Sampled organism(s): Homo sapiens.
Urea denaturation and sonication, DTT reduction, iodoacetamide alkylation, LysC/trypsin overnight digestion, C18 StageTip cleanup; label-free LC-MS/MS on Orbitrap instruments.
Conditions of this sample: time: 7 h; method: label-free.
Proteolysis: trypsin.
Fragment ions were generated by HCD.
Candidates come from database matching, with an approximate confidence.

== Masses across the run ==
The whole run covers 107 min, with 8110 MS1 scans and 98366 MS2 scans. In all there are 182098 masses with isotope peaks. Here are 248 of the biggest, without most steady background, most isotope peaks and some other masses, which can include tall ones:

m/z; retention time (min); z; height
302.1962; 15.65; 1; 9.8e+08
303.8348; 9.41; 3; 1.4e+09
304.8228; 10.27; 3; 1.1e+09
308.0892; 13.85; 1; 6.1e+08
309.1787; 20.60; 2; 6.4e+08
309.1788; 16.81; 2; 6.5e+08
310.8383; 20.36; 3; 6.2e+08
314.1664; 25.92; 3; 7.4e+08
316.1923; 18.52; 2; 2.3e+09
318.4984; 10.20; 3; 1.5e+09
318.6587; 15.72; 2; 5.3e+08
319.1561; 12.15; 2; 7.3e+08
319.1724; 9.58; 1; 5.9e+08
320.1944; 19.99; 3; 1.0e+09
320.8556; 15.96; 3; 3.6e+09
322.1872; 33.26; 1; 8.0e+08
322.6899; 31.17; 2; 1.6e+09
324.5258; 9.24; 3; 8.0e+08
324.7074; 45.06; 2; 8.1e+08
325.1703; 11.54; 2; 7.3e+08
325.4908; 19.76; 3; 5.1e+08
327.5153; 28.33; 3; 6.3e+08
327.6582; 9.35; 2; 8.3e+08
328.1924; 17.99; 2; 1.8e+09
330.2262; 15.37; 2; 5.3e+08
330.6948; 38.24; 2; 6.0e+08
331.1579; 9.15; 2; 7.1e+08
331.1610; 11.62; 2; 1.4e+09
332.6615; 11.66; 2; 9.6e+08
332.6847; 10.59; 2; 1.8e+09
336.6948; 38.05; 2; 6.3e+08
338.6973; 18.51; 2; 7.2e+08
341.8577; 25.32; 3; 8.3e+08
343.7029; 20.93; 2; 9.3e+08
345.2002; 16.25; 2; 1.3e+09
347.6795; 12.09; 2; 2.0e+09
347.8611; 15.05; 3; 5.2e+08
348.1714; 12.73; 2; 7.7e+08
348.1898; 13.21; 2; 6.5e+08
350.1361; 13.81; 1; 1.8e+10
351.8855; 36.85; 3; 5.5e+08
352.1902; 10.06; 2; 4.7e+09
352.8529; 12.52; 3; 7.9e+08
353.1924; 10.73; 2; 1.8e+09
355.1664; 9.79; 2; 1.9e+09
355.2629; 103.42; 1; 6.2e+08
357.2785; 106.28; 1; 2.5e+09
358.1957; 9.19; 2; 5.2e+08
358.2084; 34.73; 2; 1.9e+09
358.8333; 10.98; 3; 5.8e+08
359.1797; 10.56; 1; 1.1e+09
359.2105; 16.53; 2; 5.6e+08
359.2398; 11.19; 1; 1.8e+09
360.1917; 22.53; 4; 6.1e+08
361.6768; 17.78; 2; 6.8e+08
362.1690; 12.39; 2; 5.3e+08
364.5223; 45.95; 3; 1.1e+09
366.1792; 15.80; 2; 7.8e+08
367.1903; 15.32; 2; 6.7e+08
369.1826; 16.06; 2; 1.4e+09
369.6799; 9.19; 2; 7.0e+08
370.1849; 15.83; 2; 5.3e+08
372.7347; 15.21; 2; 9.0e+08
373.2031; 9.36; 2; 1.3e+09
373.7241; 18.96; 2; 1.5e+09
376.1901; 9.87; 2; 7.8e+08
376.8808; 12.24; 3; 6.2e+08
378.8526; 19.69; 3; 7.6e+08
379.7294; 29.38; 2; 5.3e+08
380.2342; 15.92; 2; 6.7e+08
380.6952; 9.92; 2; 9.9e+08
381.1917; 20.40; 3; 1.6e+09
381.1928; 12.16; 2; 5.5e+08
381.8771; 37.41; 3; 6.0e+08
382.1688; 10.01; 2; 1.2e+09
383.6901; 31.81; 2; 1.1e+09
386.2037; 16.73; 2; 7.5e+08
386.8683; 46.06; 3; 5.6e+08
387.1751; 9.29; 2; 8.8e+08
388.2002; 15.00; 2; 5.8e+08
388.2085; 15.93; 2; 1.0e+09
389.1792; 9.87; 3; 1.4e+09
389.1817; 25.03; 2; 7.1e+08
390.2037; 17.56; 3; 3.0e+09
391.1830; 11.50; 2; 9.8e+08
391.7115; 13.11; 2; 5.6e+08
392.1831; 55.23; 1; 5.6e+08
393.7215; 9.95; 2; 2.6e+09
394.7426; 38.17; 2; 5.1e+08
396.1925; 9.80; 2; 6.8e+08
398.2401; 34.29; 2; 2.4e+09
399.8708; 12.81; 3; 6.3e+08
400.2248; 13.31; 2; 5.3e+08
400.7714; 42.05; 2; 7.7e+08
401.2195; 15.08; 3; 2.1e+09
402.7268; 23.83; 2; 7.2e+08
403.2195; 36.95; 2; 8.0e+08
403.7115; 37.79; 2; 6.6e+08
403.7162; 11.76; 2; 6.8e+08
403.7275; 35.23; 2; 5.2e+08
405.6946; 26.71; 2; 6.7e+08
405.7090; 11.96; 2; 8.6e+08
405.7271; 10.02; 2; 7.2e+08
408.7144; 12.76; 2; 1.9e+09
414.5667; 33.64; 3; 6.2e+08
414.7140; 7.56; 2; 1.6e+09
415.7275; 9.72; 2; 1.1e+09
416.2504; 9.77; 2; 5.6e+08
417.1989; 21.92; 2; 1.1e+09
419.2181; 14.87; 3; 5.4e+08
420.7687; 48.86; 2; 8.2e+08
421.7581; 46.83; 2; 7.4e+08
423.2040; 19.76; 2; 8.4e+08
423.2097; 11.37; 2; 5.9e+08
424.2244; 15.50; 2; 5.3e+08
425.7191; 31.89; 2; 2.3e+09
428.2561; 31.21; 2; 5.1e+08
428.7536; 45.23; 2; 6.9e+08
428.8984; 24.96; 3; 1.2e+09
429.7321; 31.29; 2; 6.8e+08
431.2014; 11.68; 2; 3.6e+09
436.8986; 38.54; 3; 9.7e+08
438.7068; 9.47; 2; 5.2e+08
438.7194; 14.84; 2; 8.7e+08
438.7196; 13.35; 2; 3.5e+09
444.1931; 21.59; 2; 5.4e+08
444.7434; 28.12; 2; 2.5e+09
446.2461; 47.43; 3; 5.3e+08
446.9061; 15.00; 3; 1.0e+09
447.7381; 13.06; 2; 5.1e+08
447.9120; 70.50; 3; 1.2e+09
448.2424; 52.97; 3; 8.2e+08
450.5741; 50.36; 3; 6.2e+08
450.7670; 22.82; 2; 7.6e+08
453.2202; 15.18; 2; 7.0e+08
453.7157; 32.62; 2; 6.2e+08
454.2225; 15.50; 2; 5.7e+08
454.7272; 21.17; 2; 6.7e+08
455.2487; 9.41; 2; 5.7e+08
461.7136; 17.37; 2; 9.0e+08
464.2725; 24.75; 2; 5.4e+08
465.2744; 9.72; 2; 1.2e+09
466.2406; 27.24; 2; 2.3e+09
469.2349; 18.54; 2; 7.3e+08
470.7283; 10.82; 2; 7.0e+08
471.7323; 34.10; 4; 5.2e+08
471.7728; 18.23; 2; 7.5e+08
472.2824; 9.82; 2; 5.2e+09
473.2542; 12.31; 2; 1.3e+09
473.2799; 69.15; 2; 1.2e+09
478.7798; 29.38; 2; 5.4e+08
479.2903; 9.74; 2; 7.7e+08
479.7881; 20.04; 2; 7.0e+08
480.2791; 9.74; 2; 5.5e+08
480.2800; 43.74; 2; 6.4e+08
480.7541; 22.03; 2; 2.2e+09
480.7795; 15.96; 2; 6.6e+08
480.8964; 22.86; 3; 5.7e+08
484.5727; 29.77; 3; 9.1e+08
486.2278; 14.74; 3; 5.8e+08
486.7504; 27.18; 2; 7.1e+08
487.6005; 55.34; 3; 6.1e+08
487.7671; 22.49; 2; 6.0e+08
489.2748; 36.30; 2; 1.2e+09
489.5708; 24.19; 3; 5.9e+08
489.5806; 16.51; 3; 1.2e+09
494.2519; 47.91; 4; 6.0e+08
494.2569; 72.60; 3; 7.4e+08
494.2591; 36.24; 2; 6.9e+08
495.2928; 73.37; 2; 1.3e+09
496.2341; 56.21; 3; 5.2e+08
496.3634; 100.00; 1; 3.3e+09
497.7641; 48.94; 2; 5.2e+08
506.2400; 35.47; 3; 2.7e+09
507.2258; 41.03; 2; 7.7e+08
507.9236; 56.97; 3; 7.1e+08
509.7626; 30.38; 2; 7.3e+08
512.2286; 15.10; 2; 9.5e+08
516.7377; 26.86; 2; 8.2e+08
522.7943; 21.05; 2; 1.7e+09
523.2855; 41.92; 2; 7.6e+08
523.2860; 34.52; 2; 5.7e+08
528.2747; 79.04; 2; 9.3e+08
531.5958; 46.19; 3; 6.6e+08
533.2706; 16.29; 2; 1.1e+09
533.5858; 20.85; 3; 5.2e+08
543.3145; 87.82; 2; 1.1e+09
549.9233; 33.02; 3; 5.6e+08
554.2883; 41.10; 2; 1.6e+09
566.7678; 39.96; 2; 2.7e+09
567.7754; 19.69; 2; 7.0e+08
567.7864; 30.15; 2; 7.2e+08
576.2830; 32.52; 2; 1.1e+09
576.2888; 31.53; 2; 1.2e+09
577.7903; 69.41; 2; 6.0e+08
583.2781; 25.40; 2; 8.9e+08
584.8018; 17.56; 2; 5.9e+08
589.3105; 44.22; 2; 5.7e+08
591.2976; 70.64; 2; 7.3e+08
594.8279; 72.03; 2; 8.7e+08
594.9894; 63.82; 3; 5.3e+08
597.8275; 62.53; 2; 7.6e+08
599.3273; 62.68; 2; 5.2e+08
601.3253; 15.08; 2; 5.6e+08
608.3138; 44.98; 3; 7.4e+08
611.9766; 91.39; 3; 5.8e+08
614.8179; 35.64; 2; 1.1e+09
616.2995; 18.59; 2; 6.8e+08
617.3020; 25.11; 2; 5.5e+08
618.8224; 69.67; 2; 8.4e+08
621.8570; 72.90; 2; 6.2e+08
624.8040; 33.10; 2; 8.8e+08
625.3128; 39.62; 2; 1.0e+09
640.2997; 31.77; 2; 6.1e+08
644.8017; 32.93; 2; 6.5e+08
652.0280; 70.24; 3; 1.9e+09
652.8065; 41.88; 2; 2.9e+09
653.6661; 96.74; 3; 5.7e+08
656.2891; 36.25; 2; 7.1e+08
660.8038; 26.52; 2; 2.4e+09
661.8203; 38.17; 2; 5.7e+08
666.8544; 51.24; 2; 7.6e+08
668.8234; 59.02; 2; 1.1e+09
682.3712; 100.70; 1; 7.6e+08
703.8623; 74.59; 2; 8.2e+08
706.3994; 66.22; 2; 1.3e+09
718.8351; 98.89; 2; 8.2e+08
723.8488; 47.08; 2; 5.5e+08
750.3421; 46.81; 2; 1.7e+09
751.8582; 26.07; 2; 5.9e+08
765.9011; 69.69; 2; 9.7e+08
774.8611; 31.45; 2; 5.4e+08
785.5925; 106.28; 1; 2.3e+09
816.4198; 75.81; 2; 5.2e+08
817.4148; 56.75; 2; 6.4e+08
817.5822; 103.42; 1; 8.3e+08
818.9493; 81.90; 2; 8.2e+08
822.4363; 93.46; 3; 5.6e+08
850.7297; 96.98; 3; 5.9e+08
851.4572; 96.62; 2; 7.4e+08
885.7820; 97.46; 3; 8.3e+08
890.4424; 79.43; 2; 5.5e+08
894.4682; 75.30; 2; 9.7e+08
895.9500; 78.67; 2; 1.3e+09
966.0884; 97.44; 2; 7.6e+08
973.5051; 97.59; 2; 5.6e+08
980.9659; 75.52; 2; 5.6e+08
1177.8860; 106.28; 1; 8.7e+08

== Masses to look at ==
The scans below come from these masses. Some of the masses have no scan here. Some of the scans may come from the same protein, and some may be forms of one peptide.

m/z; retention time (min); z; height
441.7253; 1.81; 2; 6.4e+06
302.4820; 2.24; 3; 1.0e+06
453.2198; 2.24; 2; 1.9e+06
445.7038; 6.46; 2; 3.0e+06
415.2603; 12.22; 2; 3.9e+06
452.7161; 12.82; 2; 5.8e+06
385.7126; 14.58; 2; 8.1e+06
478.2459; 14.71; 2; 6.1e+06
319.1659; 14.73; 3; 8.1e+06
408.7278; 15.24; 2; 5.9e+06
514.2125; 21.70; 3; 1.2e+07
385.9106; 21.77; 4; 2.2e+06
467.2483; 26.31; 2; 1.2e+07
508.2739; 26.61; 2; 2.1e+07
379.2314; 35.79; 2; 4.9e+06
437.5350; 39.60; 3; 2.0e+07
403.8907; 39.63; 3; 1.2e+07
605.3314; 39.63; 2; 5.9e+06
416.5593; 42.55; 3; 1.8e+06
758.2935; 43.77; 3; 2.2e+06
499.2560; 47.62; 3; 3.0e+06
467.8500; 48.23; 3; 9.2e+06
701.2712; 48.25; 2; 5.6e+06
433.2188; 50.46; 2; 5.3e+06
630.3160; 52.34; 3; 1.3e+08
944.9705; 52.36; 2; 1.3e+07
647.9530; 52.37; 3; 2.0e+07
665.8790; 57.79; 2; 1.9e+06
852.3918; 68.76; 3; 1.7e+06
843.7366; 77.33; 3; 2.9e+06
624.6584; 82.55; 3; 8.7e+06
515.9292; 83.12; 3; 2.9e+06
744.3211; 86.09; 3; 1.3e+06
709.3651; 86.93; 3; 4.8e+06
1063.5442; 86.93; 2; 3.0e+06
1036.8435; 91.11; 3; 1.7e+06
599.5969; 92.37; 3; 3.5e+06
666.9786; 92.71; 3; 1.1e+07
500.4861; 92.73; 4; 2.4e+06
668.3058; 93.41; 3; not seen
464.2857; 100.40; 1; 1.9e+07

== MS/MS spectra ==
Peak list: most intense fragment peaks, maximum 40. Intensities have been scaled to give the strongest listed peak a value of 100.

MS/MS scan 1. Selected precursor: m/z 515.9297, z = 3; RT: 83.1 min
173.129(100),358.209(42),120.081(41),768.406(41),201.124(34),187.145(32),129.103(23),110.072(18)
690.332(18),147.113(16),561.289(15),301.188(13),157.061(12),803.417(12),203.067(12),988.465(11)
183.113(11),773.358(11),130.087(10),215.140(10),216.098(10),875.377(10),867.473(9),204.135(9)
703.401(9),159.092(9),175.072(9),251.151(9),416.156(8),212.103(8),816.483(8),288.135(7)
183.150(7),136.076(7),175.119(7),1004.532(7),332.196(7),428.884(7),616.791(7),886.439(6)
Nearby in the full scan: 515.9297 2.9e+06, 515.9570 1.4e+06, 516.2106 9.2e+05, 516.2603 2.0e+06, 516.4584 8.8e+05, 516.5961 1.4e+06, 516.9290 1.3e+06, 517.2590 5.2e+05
Annotation:
173.129 → a2
358.209 → y3
201.124 → b2
129.103 → y1-H2O
110.072 → Imm-H
147.113 → y1
183.113 → b2-H2O
773.358 → y6
130.087 → y1-NH3
216.098 → int SQ
251.151 → int LH
416.156 → int HYD
212.103 → int PN
136.076 → Imm-Y
616.791 → y10^2
886.439 → y7
Candidates, best first:
1) SLLSQMLHYDPNK [99%]
Source protein: Cyclin-dependent kinase 2 (CDK2, P24941)

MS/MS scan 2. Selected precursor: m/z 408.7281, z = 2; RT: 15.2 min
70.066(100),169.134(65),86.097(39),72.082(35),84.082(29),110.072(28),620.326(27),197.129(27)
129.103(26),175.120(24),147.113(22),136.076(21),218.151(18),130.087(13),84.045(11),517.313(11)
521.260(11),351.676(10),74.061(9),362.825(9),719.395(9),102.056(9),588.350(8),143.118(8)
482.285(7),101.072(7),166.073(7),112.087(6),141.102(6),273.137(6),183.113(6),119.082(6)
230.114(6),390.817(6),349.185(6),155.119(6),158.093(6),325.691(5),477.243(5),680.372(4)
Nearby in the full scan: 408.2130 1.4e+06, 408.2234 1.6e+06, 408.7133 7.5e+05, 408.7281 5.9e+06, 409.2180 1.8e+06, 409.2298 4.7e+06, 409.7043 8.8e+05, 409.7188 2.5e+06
Annotation:
70.066 → Imm-P
169.134 → a2
72.082 → Imm-V
84.082 → Imm-K-NH3
620.326 → y6
197.129 → b2
129.103 → y1-H2O
147.113 → y1
218.151 → y2
130.087 → y1-NH3
84.045 → Imm-E-H2O
521.260 → y5
719.395 → y7
102.056 → Imm-E
Candidates, best first:
1) PVVSSEAK [99%]
Source protein: Serine/threonine-protein kinase tousled-like 1 (TLK1, Q9UKI8)

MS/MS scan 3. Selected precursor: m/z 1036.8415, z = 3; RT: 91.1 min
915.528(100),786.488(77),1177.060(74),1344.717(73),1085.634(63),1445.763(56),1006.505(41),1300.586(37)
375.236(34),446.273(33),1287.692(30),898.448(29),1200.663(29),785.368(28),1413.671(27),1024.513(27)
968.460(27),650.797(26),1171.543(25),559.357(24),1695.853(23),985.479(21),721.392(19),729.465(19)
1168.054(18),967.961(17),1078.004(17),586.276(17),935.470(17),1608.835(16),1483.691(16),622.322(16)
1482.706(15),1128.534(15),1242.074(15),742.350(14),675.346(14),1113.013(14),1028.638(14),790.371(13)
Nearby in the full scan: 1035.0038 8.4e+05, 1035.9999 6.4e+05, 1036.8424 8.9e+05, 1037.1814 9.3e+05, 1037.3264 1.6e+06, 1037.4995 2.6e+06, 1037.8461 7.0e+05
Annotation:
915.528 → y9
786.488 → y8
1344.717 → y14
1085.634 → y11
1445.763 → y15
1300.586 → b13
375.236 → y3
446.273 → y4
1287.692 → y13
898.448 → b9
1200.663 → y12
785.368 → b8
1413.671 → b14
650.797 → b13^2
1171.543 → b12
559.357 → y5
1695.853 → y17
985.479 → b10
729.465 → y7
586.276 → b12^2
1608.835 → y16
1482.706 → b15-H2O
Candidates, best first:
1) ALGGHM(ox)TTLSGEEISYTGSDGIEGGLLASIR [99%]
Source protein: Golgi-resident adenosine 3',5'-bisphosphate 3'-phosphatase (BPNT2, Q9NX62)

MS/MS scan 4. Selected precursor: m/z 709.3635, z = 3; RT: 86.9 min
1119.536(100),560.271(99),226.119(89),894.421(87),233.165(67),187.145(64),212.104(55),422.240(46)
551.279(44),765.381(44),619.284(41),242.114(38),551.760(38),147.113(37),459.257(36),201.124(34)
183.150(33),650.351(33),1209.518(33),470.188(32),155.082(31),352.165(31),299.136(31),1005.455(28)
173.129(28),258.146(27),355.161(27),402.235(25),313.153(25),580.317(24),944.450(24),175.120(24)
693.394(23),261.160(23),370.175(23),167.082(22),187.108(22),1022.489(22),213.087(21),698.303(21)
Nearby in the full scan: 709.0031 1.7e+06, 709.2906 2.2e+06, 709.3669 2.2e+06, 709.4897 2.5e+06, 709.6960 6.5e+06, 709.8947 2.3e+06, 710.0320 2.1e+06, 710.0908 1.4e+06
Annotation:
1119.536 → y9
560.271 → y9^2
226.119 → int PQ
894.421 → y7
212.104 → int NP
422.240 → y3
551.279 → y4
765.381 → y6
242.114 → b3
551.760 → y9-NH3^2
147.113 → y1
201.124 → int LS
650.351 → y5
470.188 → int PQED
155.082 → int GP
352.165 → b5-H2O
1005.455 → y8-NH3
173.129 → int LS-CO
258.146 → y2-NH3
355.161 → int PQE
313.153 → b4
693.394 → b8
370.175 → b5
1022.489 → y8
698.303 → int PQEDVE
Candidates, best first:
1) SGPAGPILSLNPQEDVEFQK [99%]
Source protein: MKI67 FHA domain-interacting nucleolar phosphoprotein (NIFK, Q9BYG3)

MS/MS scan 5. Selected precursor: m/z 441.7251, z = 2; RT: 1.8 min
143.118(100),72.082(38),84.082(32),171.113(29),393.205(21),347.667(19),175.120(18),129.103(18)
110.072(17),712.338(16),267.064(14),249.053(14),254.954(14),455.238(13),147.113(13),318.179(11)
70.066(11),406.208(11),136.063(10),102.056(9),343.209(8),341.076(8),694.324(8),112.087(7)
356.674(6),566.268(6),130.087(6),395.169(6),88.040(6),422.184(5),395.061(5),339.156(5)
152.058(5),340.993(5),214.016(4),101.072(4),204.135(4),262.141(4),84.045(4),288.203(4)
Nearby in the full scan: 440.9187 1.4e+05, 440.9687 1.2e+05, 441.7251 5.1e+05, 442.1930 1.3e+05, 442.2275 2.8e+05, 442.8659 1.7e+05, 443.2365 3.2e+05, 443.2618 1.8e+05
Annotation:
143.118 → a2
72.082 → Imm-V
84.082 → Imm-K-NH3
171.113 → b2
347.667 → y6-H2O^2
129.103 → y1-H2O
110.072 → Imm-H
712.338 → y6
455.238 → y4
147.113 → y1
318.179 → y3
406.208 → y7^2
102.056 → Imm-E
694.324 → y6-H2O
356.674 → y6^2
566.268 → y5-NH3
130.087 → y1-NH3
395.169 → int EQH
101.072 → Imm-Q
204.135 → y2
84.045 → Imm-E-H2O
Candidates, best first:
1) AVEQHNGK [99%]
Source protein: Thioredoxin domain-containing protein 17 (TXNDC17, Q9BRA2)

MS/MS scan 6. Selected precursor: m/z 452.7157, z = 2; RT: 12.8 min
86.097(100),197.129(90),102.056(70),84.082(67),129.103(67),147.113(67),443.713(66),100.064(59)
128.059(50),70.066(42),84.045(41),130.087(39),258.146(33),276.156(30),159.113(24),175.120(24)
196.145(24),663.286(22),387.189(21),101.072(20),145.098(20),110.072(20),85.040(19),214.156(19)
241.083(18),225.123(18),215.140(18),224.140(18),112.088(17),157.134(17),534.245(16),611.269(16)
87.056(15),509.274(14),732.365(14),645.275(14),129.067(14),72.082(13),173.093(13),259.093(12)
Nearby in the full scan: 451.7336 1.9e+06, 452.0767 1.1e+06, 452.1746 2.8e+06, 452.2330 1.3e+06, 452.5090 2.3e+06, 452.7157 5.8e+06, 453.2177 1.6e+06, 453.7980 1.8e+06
Annotation:
86.097 → Imm-L/I
102.056 → Imm-E
84.082 → Imm-K-NH3
129.103 → y1-H2O
147.113 → y1
443.713 → prec-H2O^2
84.045 → Imm-E-H2O
130.087 → y1-NH3
258.146 → y2-H2O
276.156 → y2
663.286 → y5
387.189 → y3-H2O
101.072 → a1
214.156 → a2
225.123 → b2-NH3
224.140 → b2-H2O
534.245 → y4
611.269 → b5-H2O
645.275 → y5-H2O
Candidates, best first:
1) QLEEEEK [99%]
Source protein: M-phase phosphoprotein 6 (MPHOSPH6, Q99547) (or a close relative)

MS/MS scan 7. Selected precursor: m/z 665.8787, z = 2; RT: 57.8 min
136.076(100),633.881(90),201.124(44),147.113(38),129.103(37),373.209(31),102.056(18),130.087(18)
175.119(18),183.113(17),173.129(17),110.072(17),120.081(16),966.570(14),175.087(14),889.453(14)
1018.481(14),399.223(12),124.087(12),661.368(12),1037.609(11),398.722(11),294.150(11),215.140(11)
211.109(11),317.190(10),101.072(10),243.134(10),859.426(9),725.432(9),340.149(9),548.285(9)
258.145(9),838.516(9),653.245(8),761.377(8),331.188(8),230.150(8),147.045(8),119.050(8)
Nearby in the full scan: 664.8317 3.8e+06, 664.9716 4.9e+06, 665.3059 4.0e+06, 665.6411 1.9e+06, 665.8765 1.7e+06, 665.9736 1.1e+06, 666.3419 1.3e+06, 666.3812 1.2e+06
Annotation:
633.881 → prec-CH4SO^2
147.113 → y1
129.103 → y1-H2O
102.056 → Imm-E
130.087 → y1-NH3
966.570 → b8
1037.609 → b9
294.150 → y2
101.072 → Imm-Q
725.432 → b6
838.516 → b7
230.150 → y2-CH4SO
Candidates, best first:
1) LRLEVNLQAM(ox)K [90%]
Source protein: Myosin-9 (MYH9, P35579)

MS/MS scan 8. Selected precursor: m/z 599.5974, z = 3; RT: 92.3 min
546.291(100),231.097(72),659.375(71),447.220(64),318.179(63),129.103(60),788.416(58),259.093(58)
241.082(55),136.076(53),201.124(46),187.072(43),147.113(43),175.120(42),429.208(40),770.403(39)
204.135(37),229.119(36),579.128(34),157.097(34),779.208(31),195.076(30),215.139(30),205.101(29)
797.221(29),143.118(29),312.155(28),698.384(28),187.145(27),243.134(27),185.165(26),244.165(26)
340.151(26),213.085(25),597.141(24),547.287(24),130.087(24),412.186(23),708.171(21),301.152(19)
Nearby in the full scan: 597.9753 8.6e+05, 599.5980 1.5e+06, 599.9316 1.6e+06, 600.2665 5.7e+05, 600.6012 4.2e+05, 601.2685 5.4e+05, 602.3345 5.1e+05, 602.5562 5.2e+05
Annotation:
546.291 → y5
231.097 → a2
659.375 → y6
447.220 → y4
318.179 → y3
129.103 → y1-H2O
788.416 → y7
259.093 → b2
241.082 → b2-H2O
201.124 → int EV-CO
147.113 → y1
429.208 → y4-H2O
770.403 → y7-H2O
204.135 → y2
229.119 → int EV
579.128 → b5-H2O
157.097 → int VG
779.208 → b7-H2O
215.139 → int EL-CO
797.221 → b7
243.134 → int EL
340.151 → b3-H2O
597.141 → b5
130.087 → y1-NH3
708.171 → b6-H2O
301.152 → y3-NH3
Candidates, best first:
1) EEVGEEAIVELVENGK + an iron(III) ion in place of three protons (+52.911 Da) (site open) [90%]
Source protein: Myosin-9 (MYH9, P35579)

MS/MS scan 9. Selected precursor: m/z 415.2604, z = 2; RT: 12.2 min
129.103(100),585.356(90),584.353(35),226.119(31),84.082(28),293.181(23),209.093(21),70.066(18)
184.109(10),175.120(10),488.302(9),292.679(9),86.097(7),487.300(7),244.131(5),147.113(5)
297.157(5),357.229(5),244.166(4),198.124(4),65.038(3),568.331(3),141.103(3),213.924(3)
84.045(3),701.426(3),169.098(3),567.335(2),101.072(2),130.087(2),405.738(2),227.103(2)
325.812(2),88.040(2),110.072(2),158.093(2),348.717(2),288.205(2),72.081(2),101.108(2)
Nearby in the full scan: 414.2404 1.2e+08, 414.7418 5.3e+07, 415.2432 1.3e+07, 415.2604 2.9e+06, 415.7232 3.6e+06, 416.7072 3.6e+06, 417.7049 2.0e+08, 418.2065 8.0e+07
Annotation:
129.103 → y1-H2O
84.082 → Imm-K-NH3
70.066 → Imm-P
86.097 → Imm-L/I
147.113 → y1
701.426 → y7
130.087 → y1-NH3
72.081 → Imm-V
101.108 → a1
Candidates, best first:
1) KPLVTGSK [25%]
2) KPSLVASK [10%]
The fragments do not clearly separate these candidates.
Source protein: Conserved oligomeric Golgi complex subunit 2 (COG2, Q14746), if the peptide is right

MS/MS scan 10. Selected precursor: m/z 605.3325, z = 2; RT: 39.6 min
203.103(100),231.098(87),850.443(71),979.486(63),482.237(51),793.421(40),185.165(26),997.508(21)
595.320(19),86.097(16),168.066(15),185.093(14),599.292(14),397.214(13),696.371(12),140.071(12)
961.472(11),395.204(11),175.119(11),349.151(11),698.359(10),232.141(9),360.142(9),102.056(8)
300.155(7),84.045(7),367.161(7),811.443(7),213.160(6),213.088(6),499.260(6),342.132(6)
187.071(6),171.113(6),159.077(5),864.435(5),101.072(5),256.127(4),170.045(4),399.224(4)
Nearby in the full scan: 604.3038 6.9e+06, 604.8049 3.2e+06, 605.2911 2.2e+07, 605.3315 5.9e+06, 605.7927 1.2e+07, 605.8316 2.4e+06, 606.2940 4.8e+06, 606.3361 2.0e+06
Annotation:
185.165 → a2
997.508 → y9
86.097 → Imm-L/I
599.292 → y5
175.119 → y1
698.359 → y6
102.056 → Imm-E
300.155 → int IGE
84.045 → Imm-E-H2O
811.443 → y7
213.160 → b2
499.260 → y9^2
399.224 → b4
Candidates, best first:
1) VIGELVGHTER [99%]
Source protein: Gem-associated protein 5 (GEMIN5, Q8TEQ6)
Probably co-isolated: TEEGPTLSYGR/2 at m/z 605.29, with b2 231.098, y2 232.141, b3 360.142, y3 395.204, y4 482.237, y5 595.320, y6 696.371, y7 793.421, y8 850.443, y9 979.486

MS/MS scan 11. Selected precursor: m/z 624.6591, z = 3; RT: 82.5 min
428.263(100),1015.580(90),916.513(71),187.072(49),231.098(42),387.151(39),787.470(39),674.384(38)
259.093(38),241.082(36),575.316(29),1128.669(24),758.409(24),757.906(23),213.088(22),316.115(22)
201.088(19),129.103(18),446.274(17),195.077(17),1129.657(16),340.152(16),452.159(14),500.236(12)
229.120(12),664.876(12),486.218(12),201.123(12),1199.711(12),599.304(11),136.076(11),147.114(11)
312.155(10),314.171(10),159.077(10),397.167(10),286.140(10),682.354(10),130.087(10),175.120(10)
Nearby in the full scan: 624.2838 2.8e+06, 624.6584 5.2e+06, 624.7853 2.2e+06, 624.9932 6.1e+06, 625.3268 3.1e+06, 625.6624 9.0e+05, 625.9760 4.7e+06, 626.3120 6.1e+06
Annotation:
428.263 → y4-H2O
1015.580 → y9
916.513 → y8
187.072 → int GE
231.098 → a2
387.151 → int GEEA
787.470 → y7
674.384 → y6
259.093 → b2
241.082 → b2-H2O
575.316 → y5
1128.669 → y10
758.409 → y14^2 M+1
757.906 → y14^2
316.115 → int GEE
201.088 → int EA
129.103 → y1-H2O
446.274 → y4
340.152 → b3-H2O
229.120 → int EV
664.876 → y12^2
201.123 → int EV-CO
1199.711 → y11
147.114 → y1
314.171 → int EAI
159.077 → int GE-CO
286.140 → int EVG
130.087 → y1-NH3
Candidates, best first:
1) EEVGEEAIVELVENGKK [99%]
Source protein: Myosin-9 (MYH9, P35579)

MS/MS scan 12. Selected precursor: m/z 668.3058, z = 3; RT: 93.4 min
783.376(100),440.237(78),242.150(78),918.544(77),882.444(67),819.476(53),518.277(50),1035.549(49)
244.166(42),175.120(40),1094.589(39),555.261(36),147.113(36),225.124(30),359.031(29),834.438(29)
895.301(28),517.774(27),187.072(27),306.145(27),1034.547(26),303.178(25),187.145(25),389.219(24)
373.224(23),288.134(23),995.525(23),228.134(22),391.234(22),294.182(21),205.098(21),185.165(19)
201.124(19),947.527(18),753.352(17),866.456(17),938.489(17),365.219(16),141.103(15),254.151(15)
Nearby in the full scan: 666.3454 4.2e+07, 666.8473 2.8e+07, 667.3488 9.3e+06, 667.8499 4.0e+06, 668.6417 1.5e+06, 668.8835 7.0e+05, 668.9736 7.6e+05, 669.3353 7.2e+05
Annotation:
783.376 → y6
440.237 → y3
242.150 → b2
882.444 → y7
175.120 → y1
555.261 → y4
225.124 → b2-NH3
895.301 → b7
303.178 → y2
995.525 → y8
Candidates, best first:
1) LQQELDDLLVDLDHQR with an iron(III) ion in place of three protons (+52.911 Da); the site is not settled [90%]
Source protein: Myosin-9 (MYH9, P35579)

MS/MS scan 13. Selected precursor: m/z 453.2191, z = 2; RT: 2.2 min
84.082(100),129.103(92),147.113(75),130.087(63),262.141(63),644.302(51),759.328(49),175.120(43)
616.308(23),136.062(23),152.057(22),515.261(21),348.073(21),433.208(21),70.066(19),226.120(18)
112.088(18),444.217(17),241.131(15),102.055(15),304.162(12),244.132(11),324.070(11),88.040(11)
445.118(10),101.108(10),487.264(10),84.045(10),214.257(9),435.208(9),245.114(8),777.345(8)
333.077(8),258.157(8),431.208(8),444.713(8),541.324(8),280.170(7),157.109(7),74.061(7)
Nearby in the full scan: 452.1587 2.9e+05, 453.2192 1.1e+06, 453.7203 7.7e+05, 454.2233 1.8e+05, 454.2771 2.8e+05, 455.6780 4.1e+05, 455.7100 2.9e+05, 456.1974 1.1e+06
Annotation:
84.082 → Imm-K-NH3
129.103 → y1-H2O
147.113 → y1
130.087 → y1-NH3
262.141 → y2
644.302 → b6
759.328 → b7
616.308 → a6
515.261 → b5
112.088 → Imm-R-NH3
444.217 → b4
241.131 → b2-NH3
102.055 → Imm-E
244.132 → y2-H2O
88.040 → Imm-D
101.108 → Imm-K
487.264 → a5
84.045 → Imm-E-H2O
245.114 → y2-NH3
258.157 → b2
74.061 → a1
Candidates, best first:
1) TREGAEDK [99%]
Source protein: Golgi-resident adenosine 3',5'-bisphosphate 3'-phosphatase (BPNT2, Q9NX62)

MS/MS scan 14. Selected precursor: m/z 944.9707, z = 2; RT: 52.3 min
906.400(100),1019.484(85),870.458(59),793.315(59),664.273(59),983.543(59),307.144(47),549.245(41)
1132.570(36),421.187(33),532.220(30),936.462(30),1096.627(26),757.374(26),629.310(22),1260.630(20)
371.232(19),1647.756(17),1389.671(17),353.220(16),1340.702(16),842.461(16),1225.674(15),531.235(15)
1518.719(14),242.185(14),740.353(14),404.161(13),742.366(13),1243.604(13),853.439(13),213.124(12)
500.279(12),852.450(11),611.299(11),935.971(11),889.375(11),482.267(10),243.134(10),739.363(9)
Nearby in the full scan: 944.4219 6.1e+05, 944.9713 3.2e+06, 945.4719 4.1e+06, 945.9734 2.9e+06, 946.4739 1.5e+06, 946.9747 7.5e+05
Annotation:
906.400 → y7
1019.484 → y8
870.458 → b7
793.315 → y6
664.273 → y5
983.543 → b8
307.144 → y2
549.245 → y4
1132.570 → y9
421.187 → y3
532.220 → y4-NH3
936.462 → prec-NH3^2
1096.627 → b9
757.374 → b6
629.310 → b5
1260.630 → y10
371.232 → b3
1647.756 → y13
1389.671 → y11
353.220 → b3-H2O
1340.702 → b11
842.461 → a7
1225.674 → b10
531.235 → y4-H2O
1518.719 → y12
242.185 → b2
740.353 → b6-NH3
404.161 → y3-NH3
1243.604 → y10-NH3
853.439 → b7-NH3
852.450 → b7-H2O
611.299 → b5-H2O
935.971 → prec-H2O^2
889.375 → y7-NH3
482.267 → b4-H2O
243.134 → int LE
739.363 → b6-H2O
Candidates, best first:
1) KLEEEQIILEDQNC(cam)K [99%]
Source protein: Myosin-9 (MYH9, P35579)

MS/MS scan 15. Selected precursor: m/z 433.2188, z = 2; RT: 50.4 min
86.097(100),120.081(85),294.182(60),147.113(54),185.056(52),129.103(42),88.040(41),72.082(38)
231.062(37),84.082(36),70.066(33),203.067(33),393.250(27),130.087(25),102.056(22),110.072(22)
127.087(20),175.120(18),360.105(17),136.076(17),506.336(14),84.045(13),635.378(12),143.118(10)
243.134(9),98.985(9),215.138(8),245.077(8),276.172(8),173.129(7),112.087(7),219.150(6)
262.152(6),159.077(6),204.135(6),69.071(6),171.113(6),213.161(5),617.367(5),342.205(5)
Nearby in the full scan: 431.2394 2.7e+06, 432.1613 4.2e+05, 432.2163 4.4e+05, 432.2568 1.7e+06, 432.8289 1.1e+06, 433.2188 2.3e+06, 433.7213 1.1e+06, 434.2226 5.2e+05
Annotation:
86.097 → Imm-L/I
120.081 → Imm-F
294.182 → y2
147.113 → y1
129.103 → y1-H2O
88.040 → a1
72.082 → Imm-V
231.062 → b2
84.082 → Imm-K-NH3
203.067 → a2
393.250 → y3
130.087 → y1-NH3
102.056 → Imm-E
360.105 → b3
506.336 → y4
84.045 → Imm-E-H2O
635.378 → y5
243.134 → int EI
215.138 → int EI-CO
245.077 → int DE
276.172 → y2-H2O
213.161 → int IV
617.367 → y5-H2O
342.205 → int EIV
Candidates, best first:
1) DDEIVFK [99%]
Source protein: MKI67 FHA domain-interacting nucleolar phosphoprotein (NIFK, Q9BYG3)

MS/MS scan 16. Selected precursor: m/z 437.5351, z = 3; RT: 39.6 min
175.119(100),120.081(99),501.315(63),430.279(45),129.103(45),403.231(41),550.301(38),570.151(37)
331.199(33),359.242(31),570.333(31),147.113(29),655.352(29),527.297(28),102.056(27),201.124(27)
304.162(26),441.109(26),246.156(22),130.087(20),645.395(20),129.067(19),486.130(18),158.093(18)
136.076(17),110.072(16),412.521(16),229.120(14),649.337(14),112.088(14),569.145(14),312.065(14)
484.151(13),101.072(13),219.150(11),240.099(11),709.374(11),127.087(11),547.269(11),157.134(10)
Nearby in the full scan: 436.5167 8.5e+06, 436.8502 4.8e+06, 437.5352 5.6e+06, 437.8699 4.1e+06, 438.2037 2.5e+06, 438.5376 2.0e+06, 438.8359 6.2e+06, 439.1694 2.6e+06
Annotation:
175.119 → y1
501.315 → y5
430.279 → y4
359.242 → y3
102.056 → Imm-E
246.156 → y2
158.093 → y1-NH3
112.088 → Imm-R-NH3
569.145 → b4
101.072 → Imm-Q
Candidates, best first:
1) KEEELQAALAR plus an iron(III) ion in place of three protons (+52.911 Da), site not determined [90%]
Source protein: Myosin-9 (MYH9, P35579) (or a close relative)

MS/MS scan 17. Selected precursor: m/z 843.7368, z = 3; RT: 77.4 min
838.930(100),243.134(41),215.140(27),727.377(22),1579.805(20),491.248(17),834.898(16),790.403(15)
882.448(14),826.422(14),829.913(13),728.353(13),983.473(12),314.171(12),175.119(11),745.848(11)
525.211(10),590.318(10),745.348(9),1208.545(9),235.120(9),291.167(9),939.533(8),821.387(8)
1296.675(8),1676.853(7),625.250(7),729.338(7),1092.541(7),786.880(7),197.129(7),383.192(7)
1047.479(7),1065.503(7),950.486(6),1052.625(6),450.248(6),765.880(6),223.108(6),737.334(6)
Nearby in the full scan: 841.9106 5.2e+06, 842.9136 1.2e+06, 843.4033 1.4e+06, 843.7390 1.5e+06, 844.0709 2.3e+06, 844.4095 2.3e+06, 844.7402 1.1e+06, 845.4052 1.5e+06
Annotation:
838.930 → y16^2
243.134 → b2
215.140 → a2
727.377 → y7
1579.805 → y15
491.248 → y5
790.403 → y15^2
882.448 → y17^2
983.473 → y19^2
314.171 → b3
590.318 → y6
291.167 → y3
939.533 → y9
1296.675 → y12
1676.853 → y16
625.250 → int PPGEED
383.192 → b4-H2O
1047.479 → b10
1052.625 → y10
Candidates, best first:
1) LEASYSDSPPGEEDLLVHVAEGSK [99%]
Source protein: Autophagy-related protein 9A (ATG9A, Q7Z3C6)

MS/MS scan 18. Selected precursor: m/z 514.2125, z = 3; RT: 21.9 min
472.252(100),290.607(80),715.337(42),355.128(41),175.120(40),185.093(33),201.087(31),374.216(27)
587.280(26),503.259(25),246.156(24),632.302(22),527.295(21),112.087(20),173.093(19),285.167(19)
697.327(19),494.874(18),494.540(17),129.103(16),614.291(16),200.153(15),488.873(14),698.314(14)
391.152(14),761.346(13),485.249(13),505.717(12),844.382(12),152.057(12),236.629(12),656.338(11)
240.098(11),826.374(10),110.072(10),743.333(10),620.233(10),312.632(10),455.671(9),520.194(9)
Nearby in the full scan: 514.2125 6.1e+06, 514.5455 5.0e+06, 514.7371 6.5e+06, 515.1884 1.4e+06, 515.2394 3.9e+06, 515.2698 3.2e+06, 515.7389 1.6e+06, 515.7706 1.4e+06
Annotation:
290.607 → b4^2
355.128 → b5^2
175.120 → y1
374.216 → y3
503.259 → y4
632.302 → y5
112.087 → Imm-R-NH3
285.167 → b2
614.291 → y5-H2O
761.346 → y6
485.249 → y4-H2O
743.333 → y6-H2O
Candidates, best first:
1) RQLEEAEEEAQR with an iron(III) ion in place of three protons (+52.911 Da) (unlocalised) [90%]
Source protein: Myosin-9 (MYH9, P35579)

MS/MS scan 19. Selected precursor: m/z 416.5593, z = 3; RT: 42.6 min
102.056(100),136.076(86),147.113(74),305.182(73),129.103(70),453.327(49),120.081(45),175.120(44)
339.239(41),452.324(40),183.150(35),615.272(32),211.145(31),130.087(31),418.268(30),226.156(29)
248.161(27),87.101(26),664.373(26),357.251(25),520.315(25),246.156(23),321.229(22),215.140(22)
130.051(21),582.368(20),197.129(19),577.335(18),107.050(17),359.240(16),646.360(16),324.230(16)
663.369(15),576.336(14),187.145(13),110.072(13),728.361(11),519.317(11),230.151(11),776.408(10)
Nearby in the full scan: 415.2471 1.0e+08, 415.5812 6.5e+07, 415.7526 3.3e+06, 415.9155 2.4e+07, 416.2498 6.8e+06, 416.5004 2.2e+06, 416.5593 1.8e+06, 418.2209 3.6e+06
Annotation:
102.056 → a1
136.076 → Imm-Y
147.113 → y1
129.103 → y1-H2O
339.239 → y3-H2O
615.272 → b5
130.087 → y1-NH3
357.251 → y3
520.315 → y4
728.361 → b6
Candidates, best first:
1) ERAEEIYPIK [80%]
Source protein: Caspase-4 (CASP4, P49662), if the peptide is right

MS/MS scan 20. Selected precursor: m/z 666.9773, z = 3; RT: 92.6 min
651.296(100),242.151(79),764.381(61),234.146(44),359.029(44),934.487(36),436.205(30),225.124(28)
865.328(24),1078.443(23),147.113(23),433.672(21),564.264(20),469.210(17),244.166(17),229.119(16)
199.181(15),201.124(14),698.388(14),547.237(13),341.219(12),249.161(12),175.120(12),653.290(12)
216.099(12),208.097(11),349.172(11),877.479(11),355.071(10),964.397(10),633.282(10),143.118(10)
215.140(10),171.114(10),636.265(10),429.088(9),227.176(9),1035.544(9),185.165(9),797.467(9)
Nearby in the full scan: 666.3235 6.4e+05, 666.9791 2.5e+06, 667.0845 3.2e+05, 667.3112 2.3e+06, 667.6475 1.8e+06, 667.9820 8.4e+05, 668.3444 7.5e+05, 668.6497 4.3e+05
Annotation:
651.296 → y6
242.151 → b2
764.381 → y7
234.146 → y2
934.487 → y9
436.205 → y4
225.124 → b2-NH3
865.328 → b7
147.113 → y1
564.264 → y5
229.119 → int LD
199.181 → int LL-CO
201.124 → int VT
547.237 → y5-NH3
341.219 → b3
216.099 → int SQ
349.172 → y3
964.397 → b8
633.282 → y6-H2O
143.118 → int GL-CO
171.114 → int GL
227.176 → int LL
1035.544 → y10
Candidates, best first:
1) LQVELDNVTGLLSQSDSK with an iron(III) ion in place of three protons (+52.911 Da) (unlocalised) [90%]
Source protein: Myosin-9 (MYH9, P35579)

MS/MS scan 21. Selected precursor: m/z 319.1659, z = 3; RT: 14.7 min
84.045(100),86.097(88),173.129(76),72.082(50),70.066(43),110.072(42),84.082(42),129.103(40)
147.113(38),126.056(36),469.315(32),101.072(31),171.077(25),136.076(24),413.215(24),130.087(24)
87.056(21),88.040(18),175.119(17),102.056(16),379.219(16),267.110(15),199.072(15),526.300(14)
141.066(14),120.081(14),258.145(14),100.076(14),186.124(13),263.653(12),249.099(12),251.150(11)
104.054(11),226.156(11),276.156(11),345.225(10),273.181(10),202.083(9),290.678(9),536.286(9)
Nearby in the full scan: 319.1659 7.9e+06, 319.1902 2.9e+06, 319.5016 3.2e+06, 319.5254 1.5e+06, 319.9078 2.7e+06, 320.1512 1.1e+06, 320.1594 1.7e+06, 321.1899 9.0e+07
Annotation:
84.045 → Imm-E-H2O
86.097 → Imm-L/I
72.082 → Imm-V
110.072 → Imm-H
84.082 → Imm-K-NH3
129.103 → y1-H2O
147.113 → y1
413.215 → y3
130.087 → y1-NH3
87.056 → Imm-N
102.056 → a1
199.072 → b2-H2O
526.300 → y4
258.145 → y2-H2O
263.653 → y4^2
276.156 → y2
Candidates, best first:
1) ESNVLHEK [99%]
Source protein: Golgi-resident adenosine 3',5'-bisphosphate 3'-phosphatase (BPNT2, Q9NX62)

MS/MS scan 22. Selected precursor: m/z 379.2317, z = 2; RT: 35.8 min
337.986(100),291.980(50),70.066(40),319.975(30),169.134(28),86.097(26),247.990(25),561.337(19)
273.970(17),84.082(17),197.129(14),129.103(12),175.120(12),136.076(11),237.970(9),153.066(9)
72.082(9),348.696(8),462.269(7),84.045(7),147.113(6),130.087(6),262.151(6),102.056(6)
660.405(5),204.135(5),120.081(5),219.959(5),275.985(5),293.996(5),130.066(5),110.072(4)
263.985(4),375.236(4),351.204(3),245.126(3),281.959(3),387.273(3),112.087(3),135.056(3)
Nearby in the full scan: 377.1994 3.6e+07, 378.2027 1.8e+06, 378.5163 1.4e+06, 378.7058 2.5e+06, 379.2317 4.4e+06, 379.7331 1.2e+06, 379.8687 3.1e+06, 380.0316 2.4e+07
Annotation:
70.066 → Imm-P
169.134 → a2
86.097 → Imm-L/I
561.337 → y5
197.129 → b2
175.120 → y1
72.082 → Imm-V
462.269 → y4
262.151 → y2
660.405 → y6
375.236 → y3
245.126 → y2-NH3
112.087 → Imm-R-NH3
Candidates, best first:
1) PVVSISR [99%]
Source protein: Conserved oligomeric Golgi complex subunit 2 (COG2, Q14746)

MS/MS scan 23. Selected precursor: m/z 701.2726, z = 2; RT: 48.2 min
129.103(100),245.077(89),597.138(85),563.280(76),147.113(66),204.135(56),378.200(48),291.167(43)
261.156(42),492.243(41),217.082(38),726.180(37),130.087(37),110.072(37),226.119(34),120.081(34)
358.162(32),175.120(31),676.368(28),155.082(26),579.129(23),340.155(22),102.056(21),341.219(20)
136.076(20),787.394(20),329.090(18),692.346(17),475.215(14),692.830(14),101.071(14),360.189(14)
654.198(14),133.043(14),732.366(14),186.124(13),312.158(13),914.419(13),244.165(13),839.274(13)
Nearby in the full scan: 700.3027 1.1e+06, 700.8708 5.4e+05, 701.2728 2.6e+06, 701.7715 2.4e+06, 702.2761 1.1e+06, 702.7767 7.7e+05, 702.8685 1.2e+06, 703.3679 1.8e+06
Annotation:
129.103 → y1-H2O
245.077 → b2
597.138 → b5
563.280 → y6
147.113 → y1
204.135 → y2
378.200 → y4
291.167 → y3
492.243 → y5
217.082 → a2
726.180 → b6
130.087 → y1-NH3
358.162 → b3
676.368 → y7
579.129 → b5-H2O
340.155 → b3-H2O
102.056 → Imm-E
787.394 → y8-H2O
475.215 → y5-NH3
360.189 → y4-H2O
186.124 → y2-H2O
839.274 → b7
Candidates, best first:
1) DELADEIANSSGK + an iron(III) ion in place of three protons (+52.911 Da) (site open) [90%]
Source protein: Myosin-9 (MYH9, P35579)

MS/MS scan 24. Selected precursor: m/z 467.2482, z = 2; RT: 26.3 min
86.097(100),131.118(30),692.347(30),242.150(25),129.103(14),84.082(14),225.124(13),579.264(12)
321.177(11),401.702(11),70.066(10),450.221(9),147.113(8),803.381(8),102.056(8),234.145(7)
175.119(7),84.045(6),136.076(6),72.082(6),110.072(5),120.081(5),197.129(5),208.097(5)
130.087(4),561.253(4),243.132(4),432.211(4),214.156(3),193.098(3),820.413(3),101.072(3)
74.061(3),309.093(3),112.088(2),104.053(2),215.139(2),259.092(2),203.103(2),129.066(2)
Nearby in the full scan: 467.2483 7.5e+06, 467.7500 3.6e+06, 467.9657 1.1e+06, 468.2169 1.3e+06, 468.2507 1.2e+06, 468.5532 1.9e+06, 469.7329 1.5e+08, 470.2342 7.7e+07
Annotation:
86.097 → Imm-L/I
692.347 → y6
242.150 → b2
129.103 → y1-H2O
84.082 → Imm-K-NH3
225.124 → b2-NH3
579.264 → y5
321.177 → y3
401.702 → y7-H2O^2
450.221 → y4
147.113 → y1
803.381 → y7-NH3
102.056 → Imm-E
234.145 → y2
84.045 → Imm-E-H2O
130.087 → y1-NH3
561.253 → y5-H2O
243.132 → int IE
432.211 → y4-H2O
214.156 → a2
820.413 → y7
101.072 → Imm-Q
215.139 → int IE-CO
259.092 → int EE
Candidates, best first:
1) LQIEESSK [99%]
Source protein: General transcription factor IIF subunit 2 (GTF2F2, P13984)

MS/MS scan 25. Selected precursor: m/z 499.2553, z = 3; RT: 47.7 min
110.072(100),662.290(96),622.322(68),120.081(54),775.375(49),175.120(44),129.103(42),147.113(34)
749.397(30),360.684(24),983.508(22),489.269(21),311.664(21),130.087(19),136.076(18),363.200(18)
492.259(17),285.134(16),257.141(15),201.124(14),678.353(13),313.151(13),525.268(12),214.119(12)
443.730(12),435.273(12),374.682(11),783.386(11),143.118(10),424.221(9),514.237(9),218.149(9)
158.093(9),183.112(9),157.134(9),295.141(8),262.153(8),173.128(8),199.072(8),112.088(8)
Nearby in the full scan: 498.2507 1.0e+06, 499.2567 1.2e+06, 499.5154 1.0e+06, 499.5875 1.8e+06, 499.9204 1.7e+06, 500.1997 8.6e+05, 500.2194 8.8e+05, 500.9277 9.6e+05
Annotation:
662.290 → b5
622.322 → y5
120.081 → Imm-F
775.375 → b6
129.103 → y1-H2O
147.113 → y1
311.664 → y5^2
130.087 → y1-NH3
136.076 → Imm-Y
313.151 → int PTN
525.268 → y4
424.221 → y3
295.141 → int PTN-H2O
112.088 → Imm-R-NH3
Candidates, best first:
1) FRNEDIVPTNYK [99%]
Source protein: Peroxisomal membrane protein PMP34 (SLC25A17, O43808)

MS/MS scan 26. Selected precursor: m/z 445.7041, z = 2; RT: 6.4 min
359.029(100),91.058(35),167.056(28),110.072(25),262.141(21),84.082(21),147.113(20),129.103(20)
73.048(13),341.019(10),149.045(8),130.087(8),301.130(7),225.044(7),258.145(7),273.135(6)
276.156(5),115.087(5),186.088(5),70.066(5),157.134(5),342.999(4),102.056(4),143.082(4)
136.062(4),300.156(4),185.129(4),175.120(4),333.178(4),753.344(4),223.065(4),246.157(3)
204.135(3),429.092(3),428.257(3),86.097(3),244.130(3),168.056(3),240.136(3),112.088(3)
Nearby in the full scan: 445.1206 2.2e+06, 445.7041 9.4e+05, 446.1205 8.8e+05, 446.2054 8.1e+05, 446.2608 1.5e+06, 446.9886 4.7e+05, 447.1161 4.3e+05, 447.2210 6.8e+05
Annotation:
110.072 → Imm-H
84.082 → Imm-K-NH3
147.113 → y1
129.103 → y1-H2O
130.087 → y1-NH3
301.130 → b2
258.145 → y2-H2O
273.135 → a2
276.156 → y2
102.056 → Imm-E
753.344 → y6
Candidates, best first:
1) HYQGEEK [99%]
Source protein: General transcription factor IIF subunit 2 (GTF2F2, P13984)

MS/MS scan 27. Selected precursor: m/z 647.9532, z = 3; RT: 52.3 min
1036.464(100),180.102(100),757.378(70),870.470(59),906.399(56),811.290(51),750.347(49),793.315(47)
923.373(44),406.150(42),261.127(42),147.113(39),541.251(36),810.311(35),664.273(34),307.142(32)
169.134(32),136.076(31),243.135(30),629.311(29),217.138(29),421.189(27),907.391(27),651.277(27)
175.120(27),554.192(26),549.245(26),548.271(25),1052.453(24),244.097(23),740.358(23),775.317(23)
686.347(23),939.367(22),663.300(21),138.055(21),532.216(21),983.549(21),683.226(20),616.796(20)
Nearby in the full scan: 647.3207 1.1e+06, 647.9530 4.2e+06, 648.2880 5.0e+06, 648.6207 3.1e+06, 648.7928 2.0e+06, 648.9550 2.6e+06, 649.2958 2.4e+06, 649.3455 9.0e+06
Annotation: none made
Candidates, best first: unassigned

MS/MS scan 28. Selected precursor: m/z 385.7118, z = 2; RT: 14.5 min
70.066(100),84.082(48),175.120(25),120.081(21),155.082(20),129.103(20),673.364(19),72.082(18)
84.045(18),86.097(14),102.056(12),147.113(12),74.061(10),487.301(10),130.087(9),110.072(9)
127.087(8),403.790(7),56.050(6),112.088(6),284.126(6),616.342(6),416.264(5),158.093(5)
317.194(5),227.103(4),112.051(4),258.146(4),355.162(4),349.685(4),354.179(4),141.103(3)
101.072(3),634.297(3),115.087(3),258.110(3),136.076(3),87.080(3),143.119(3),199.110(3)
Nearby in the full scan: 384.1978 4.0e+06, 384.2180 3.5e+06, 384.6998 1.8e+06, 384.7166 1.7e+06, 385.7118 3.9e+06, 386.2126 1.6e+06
Annotation:
70.066 → Imm-P
175.120 → y1
155.082 → b2
673.364 → y7
72.082 → Imm-V
84.045 → Imm-E-H2O
102.056 → Imm-E
487.301 → y5
127.087 → a2
112.088 → Imm-R-NH3
284.126 → b3
616.342 → y6
416.264 → y4
158.093 → y1-NH3
317.194 → y3
355.162 → b4
258.110 → int GEA
Candidates, best first:
1) PGEAVAAR [90%]

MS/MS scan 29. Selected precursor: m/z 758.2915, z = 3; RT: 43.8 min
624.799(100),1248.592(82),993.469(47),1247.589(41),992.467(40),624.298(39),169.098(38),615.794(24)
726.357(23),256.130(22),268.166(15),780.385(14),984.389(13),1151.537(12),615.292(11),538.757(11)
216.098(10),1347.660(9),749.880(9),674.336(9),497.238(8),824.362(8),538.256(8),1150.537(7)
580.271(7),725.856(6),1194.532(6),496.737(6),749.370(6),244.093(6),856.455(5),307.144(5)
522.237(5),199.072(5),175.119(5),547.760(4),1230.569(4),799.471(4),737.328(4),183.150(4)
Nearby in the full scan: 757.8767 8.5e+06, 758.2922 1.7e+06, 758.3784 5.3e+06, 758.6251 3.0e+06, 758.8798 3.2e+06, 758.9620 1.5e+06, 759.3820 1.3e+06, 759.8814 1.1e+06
Annotation:
984.389 → y8
216.098 → a2
824.362 → y7
1194.532 → y10
244.093 → b2
307.144 → y2
522.237 → y4
737.328 → y6
Candidates, best first:
1) NEPEVEAEQPLC(cam)SSQSQC(cam)K with an iron(III) ion in place of three protons (+52.911 Da) (unlocalised) [40%]
Source protein: Gem-associated protein 5 (GEMIN5, Q8TEQ6), if the peptide is right

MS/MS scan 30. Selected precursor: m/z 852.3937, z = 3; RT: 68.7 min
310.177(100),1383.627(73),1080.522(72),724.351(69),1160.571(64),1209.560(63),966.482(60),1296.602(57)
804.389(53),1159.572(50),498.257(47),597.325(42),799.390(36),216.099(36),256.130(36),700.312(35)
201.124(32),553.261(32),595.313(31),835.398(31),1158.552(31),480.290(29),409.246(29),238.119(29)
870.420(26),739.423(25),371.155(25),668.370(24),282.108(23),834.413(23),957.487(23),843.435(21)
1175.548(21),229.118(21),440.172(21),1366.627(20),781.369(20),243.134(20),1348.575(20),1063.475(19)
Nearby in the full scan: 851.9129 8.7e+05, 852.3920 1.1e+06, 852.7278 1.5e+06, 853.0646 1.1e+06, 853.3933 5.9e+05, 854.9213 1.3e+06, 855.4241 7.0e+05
Annotation:
310.177 → y2
1383.627 → y12
1080.522 → y9
724.351 → y6
1209.560 → y10
966.482 → y8
1296.602 → y11
498.257 → int PASLE
597.325 → int PASLEV
799.390 → b8
216.099 → int SQ
256.130 → int SPA
700.312 → b7
201.124 → int SL
553.261 → b6-H2O
595.313 → y5
835.398 → y7-H2O
480.290 → y4
409.246 → y3
238.119 → int SPA-H2O
870.420 → b9
371.155 → b4
282.108 → b3-H2O
229.118 → int EV
440.172 → b5-H2O
1366.627 → y12-NH3
781.369 → b8-H2O
243.134 → int LE
1063.475 → y9-NH3
Candidates, best first:
1) DSPASLEVASSQSSENLEEDAVYK [99%]
Source protein: Caspase-4 (CASP4, P49662)

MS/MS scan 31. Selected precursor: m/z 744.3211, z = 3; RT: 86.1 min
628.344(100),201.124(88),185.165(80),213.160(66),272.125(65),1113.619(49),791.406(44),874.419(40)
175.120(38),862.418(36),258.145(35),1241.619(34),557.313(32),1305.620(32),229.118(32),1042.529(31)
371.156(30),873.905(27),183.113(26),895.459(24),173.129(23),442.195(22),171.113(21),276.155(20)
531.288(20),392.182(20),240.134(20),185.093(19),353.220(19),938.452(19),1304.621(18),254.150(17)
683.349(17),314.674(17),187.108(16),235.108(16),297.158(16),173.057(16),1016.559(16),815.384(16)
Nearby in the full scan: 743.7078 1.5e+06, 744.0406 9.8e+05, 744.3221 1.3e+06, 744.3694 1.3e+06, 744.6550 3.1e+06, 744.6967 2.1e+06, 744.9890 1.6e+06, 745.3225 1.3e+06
Annotation: none made
Candidates, best first: not identified

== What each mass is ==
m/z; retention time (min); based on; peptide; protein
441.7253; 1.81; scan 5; AVEQHNGK; TXNDC17
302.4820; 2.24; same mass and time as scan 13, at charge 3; TREGAEDK; BPNT2
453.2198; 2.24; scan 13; TREGAEDK; BPNT2
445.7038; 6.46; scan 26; HYQGEEK; GTF2F2
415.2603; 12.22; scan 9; KPLVTGSK (only a guess); COG2, if the peptide is right
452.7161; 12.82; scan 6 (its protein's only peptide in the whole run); QLEEEEK; MPHOSPH6 (or a close relative) (rests on one peptide)
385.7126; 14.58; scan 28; PGEAVAAR; -
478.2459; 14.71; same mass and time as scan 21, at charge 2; ESNVLHEK; BPNT2
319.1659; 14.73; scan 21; ESNVLHEK; BPNT2
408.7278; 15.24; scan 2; PVVSSEAK; TLK1
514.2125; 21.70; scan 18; RQLEEAEEEAQR and an iron(III) ion in place of three protons (+52.911 Da), position not fixed by the fragments; MYH9
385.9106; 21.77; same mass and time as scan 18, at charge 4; RQLEEAEEEAQR with an iron(III) ion in place of three protons (+52.911 Da); the site is not settled; MYH9
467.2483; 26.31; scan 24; LQIEESSK; GTF2F2
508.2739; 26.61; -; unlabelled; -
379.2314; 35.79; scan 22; PVVSISR; COG2
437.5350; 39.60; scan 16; KEEELQAALAR and an iron(III) ion in place of three protons (+52.911 Da), position not fixed by the fragments; MYH9 (or a close relative)
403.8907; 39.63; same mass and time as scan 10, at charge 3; VIGELVGHTER; GEMIN5
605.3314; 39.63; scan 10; VIGELVGHTER; GEMIN5
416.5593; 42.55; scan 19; ERAEEIYPIK (uncertain); CASP4, if the peptide is right
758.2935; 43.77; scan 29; NEPEVEAEQPLC(cam)SSQSQC(cam)K with an iron(III) ion in place of three protons (+52.911 Da) (unlocalised) (only a guess); GEMIN5, if the peptide is right
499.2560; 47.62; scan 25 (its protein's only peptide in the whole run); FRNEDIVPTNYK; SLC25A17 (rests on one peptide)
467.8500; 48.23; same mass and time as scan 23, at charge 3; DELADEIANSSGK, carrying an iron(III) ion in place of three protons (+52.911 Da) at an undetermined site; MYH9
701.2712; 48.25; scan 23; DELADEIANSSGK plus an iron(III) ion in place of three protons (+52.911 Da), site not determined; MYH9
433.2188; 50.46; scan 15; DDEIVFK; NIFK
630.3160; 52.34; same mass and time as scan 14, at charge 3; KLEEEQIILEDQNC(cam)K; MYH9
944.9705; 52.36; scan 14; KLEEEQIILEDQNC(cam)K; MYH9
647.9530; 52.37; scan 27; unlabelled; -
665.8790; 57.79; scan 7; LRLEVNLQAM(ox)K; MYH9
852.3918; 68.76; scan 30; DSPASLEVASSQSSENLEEDAVYK; CASP4
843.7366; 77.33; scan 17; LEASYSDSPPGEEDLLVHVAEGSK; ATG9A
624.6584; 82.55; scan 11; EEVGEEAIVELVENGKK; MYH9
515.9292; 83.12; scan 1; SLLSQMLHYDPNK; CDK2
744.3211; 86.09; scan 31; unlabelled; -
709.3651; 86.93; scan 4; SGPAGPILSLNPQEDVEFQK; NIFK
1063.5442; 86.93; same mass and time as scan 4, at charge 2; SGPAGPILSLNPQEDVEFQK; NIFK
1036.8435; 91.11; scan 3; ALGGHM(ox)TTLSGEEISYTGSDGIEGGLLASIR; BPNT2
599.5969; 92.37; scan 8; EEVGEEAIVELVENGK, carrying an iron(III) ion in place of three protons (+52.911 Da) at an undetermined site; MYH9
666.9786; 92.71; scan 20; LQVELDNVTGLLSQSDSK, carrying an iron(III) ion in place of three protons (+52.911 Da) at an undetermined site; MYH9
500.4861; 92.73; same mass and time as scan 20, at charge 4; LQVELDNVTGLLSQSDSK, carrying an iron(III) ion in place of three protons (+52.911 Da) at an undetermined site; MYH9
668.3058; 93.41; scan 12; LQQELDDLLVDLDHQR, carrying an iron(III) ion in place of three protons (+52.911 Da) at an undetermined site; MYH9
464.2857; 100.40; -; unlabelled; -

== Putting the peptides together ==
- Scans 3, 13 and 21: 3 peptides of Golgi-resident adenosine 3',5'-bisphosphate 3'-phosphatase (BPNT2, Q9NX62). These scans cover residues 86-93, 98-105 and 310-340 of its 359 residues.
- Scans 4 and 15: 2 peptides of MKI67 FHA domain-interacting nucleolar phosphoprotein (NIFK, Q9BYG3). These scans cover residues 5-24 and 258-264 of its 293 residues.
- Scans 7, 8, 11, 12, 14, 16, 18, 20 and 23: 9 peptides of Myosin-9 (MYH9, P35579). These scans cover residues 48-64, 975-989, 1081-1091, 1278-1295, 1418-1433, 1556-1566, 1704-1716 and 1877-1888 of its 1960 residues. 1 of the peptides could also come from a close relative.
- Scans 24 and 26: 2 peptides of General transcription factor IIF subunit 2 (GTF2F2, P13984). These scans cover residues 130-137 and 241-247 of its 249 residues.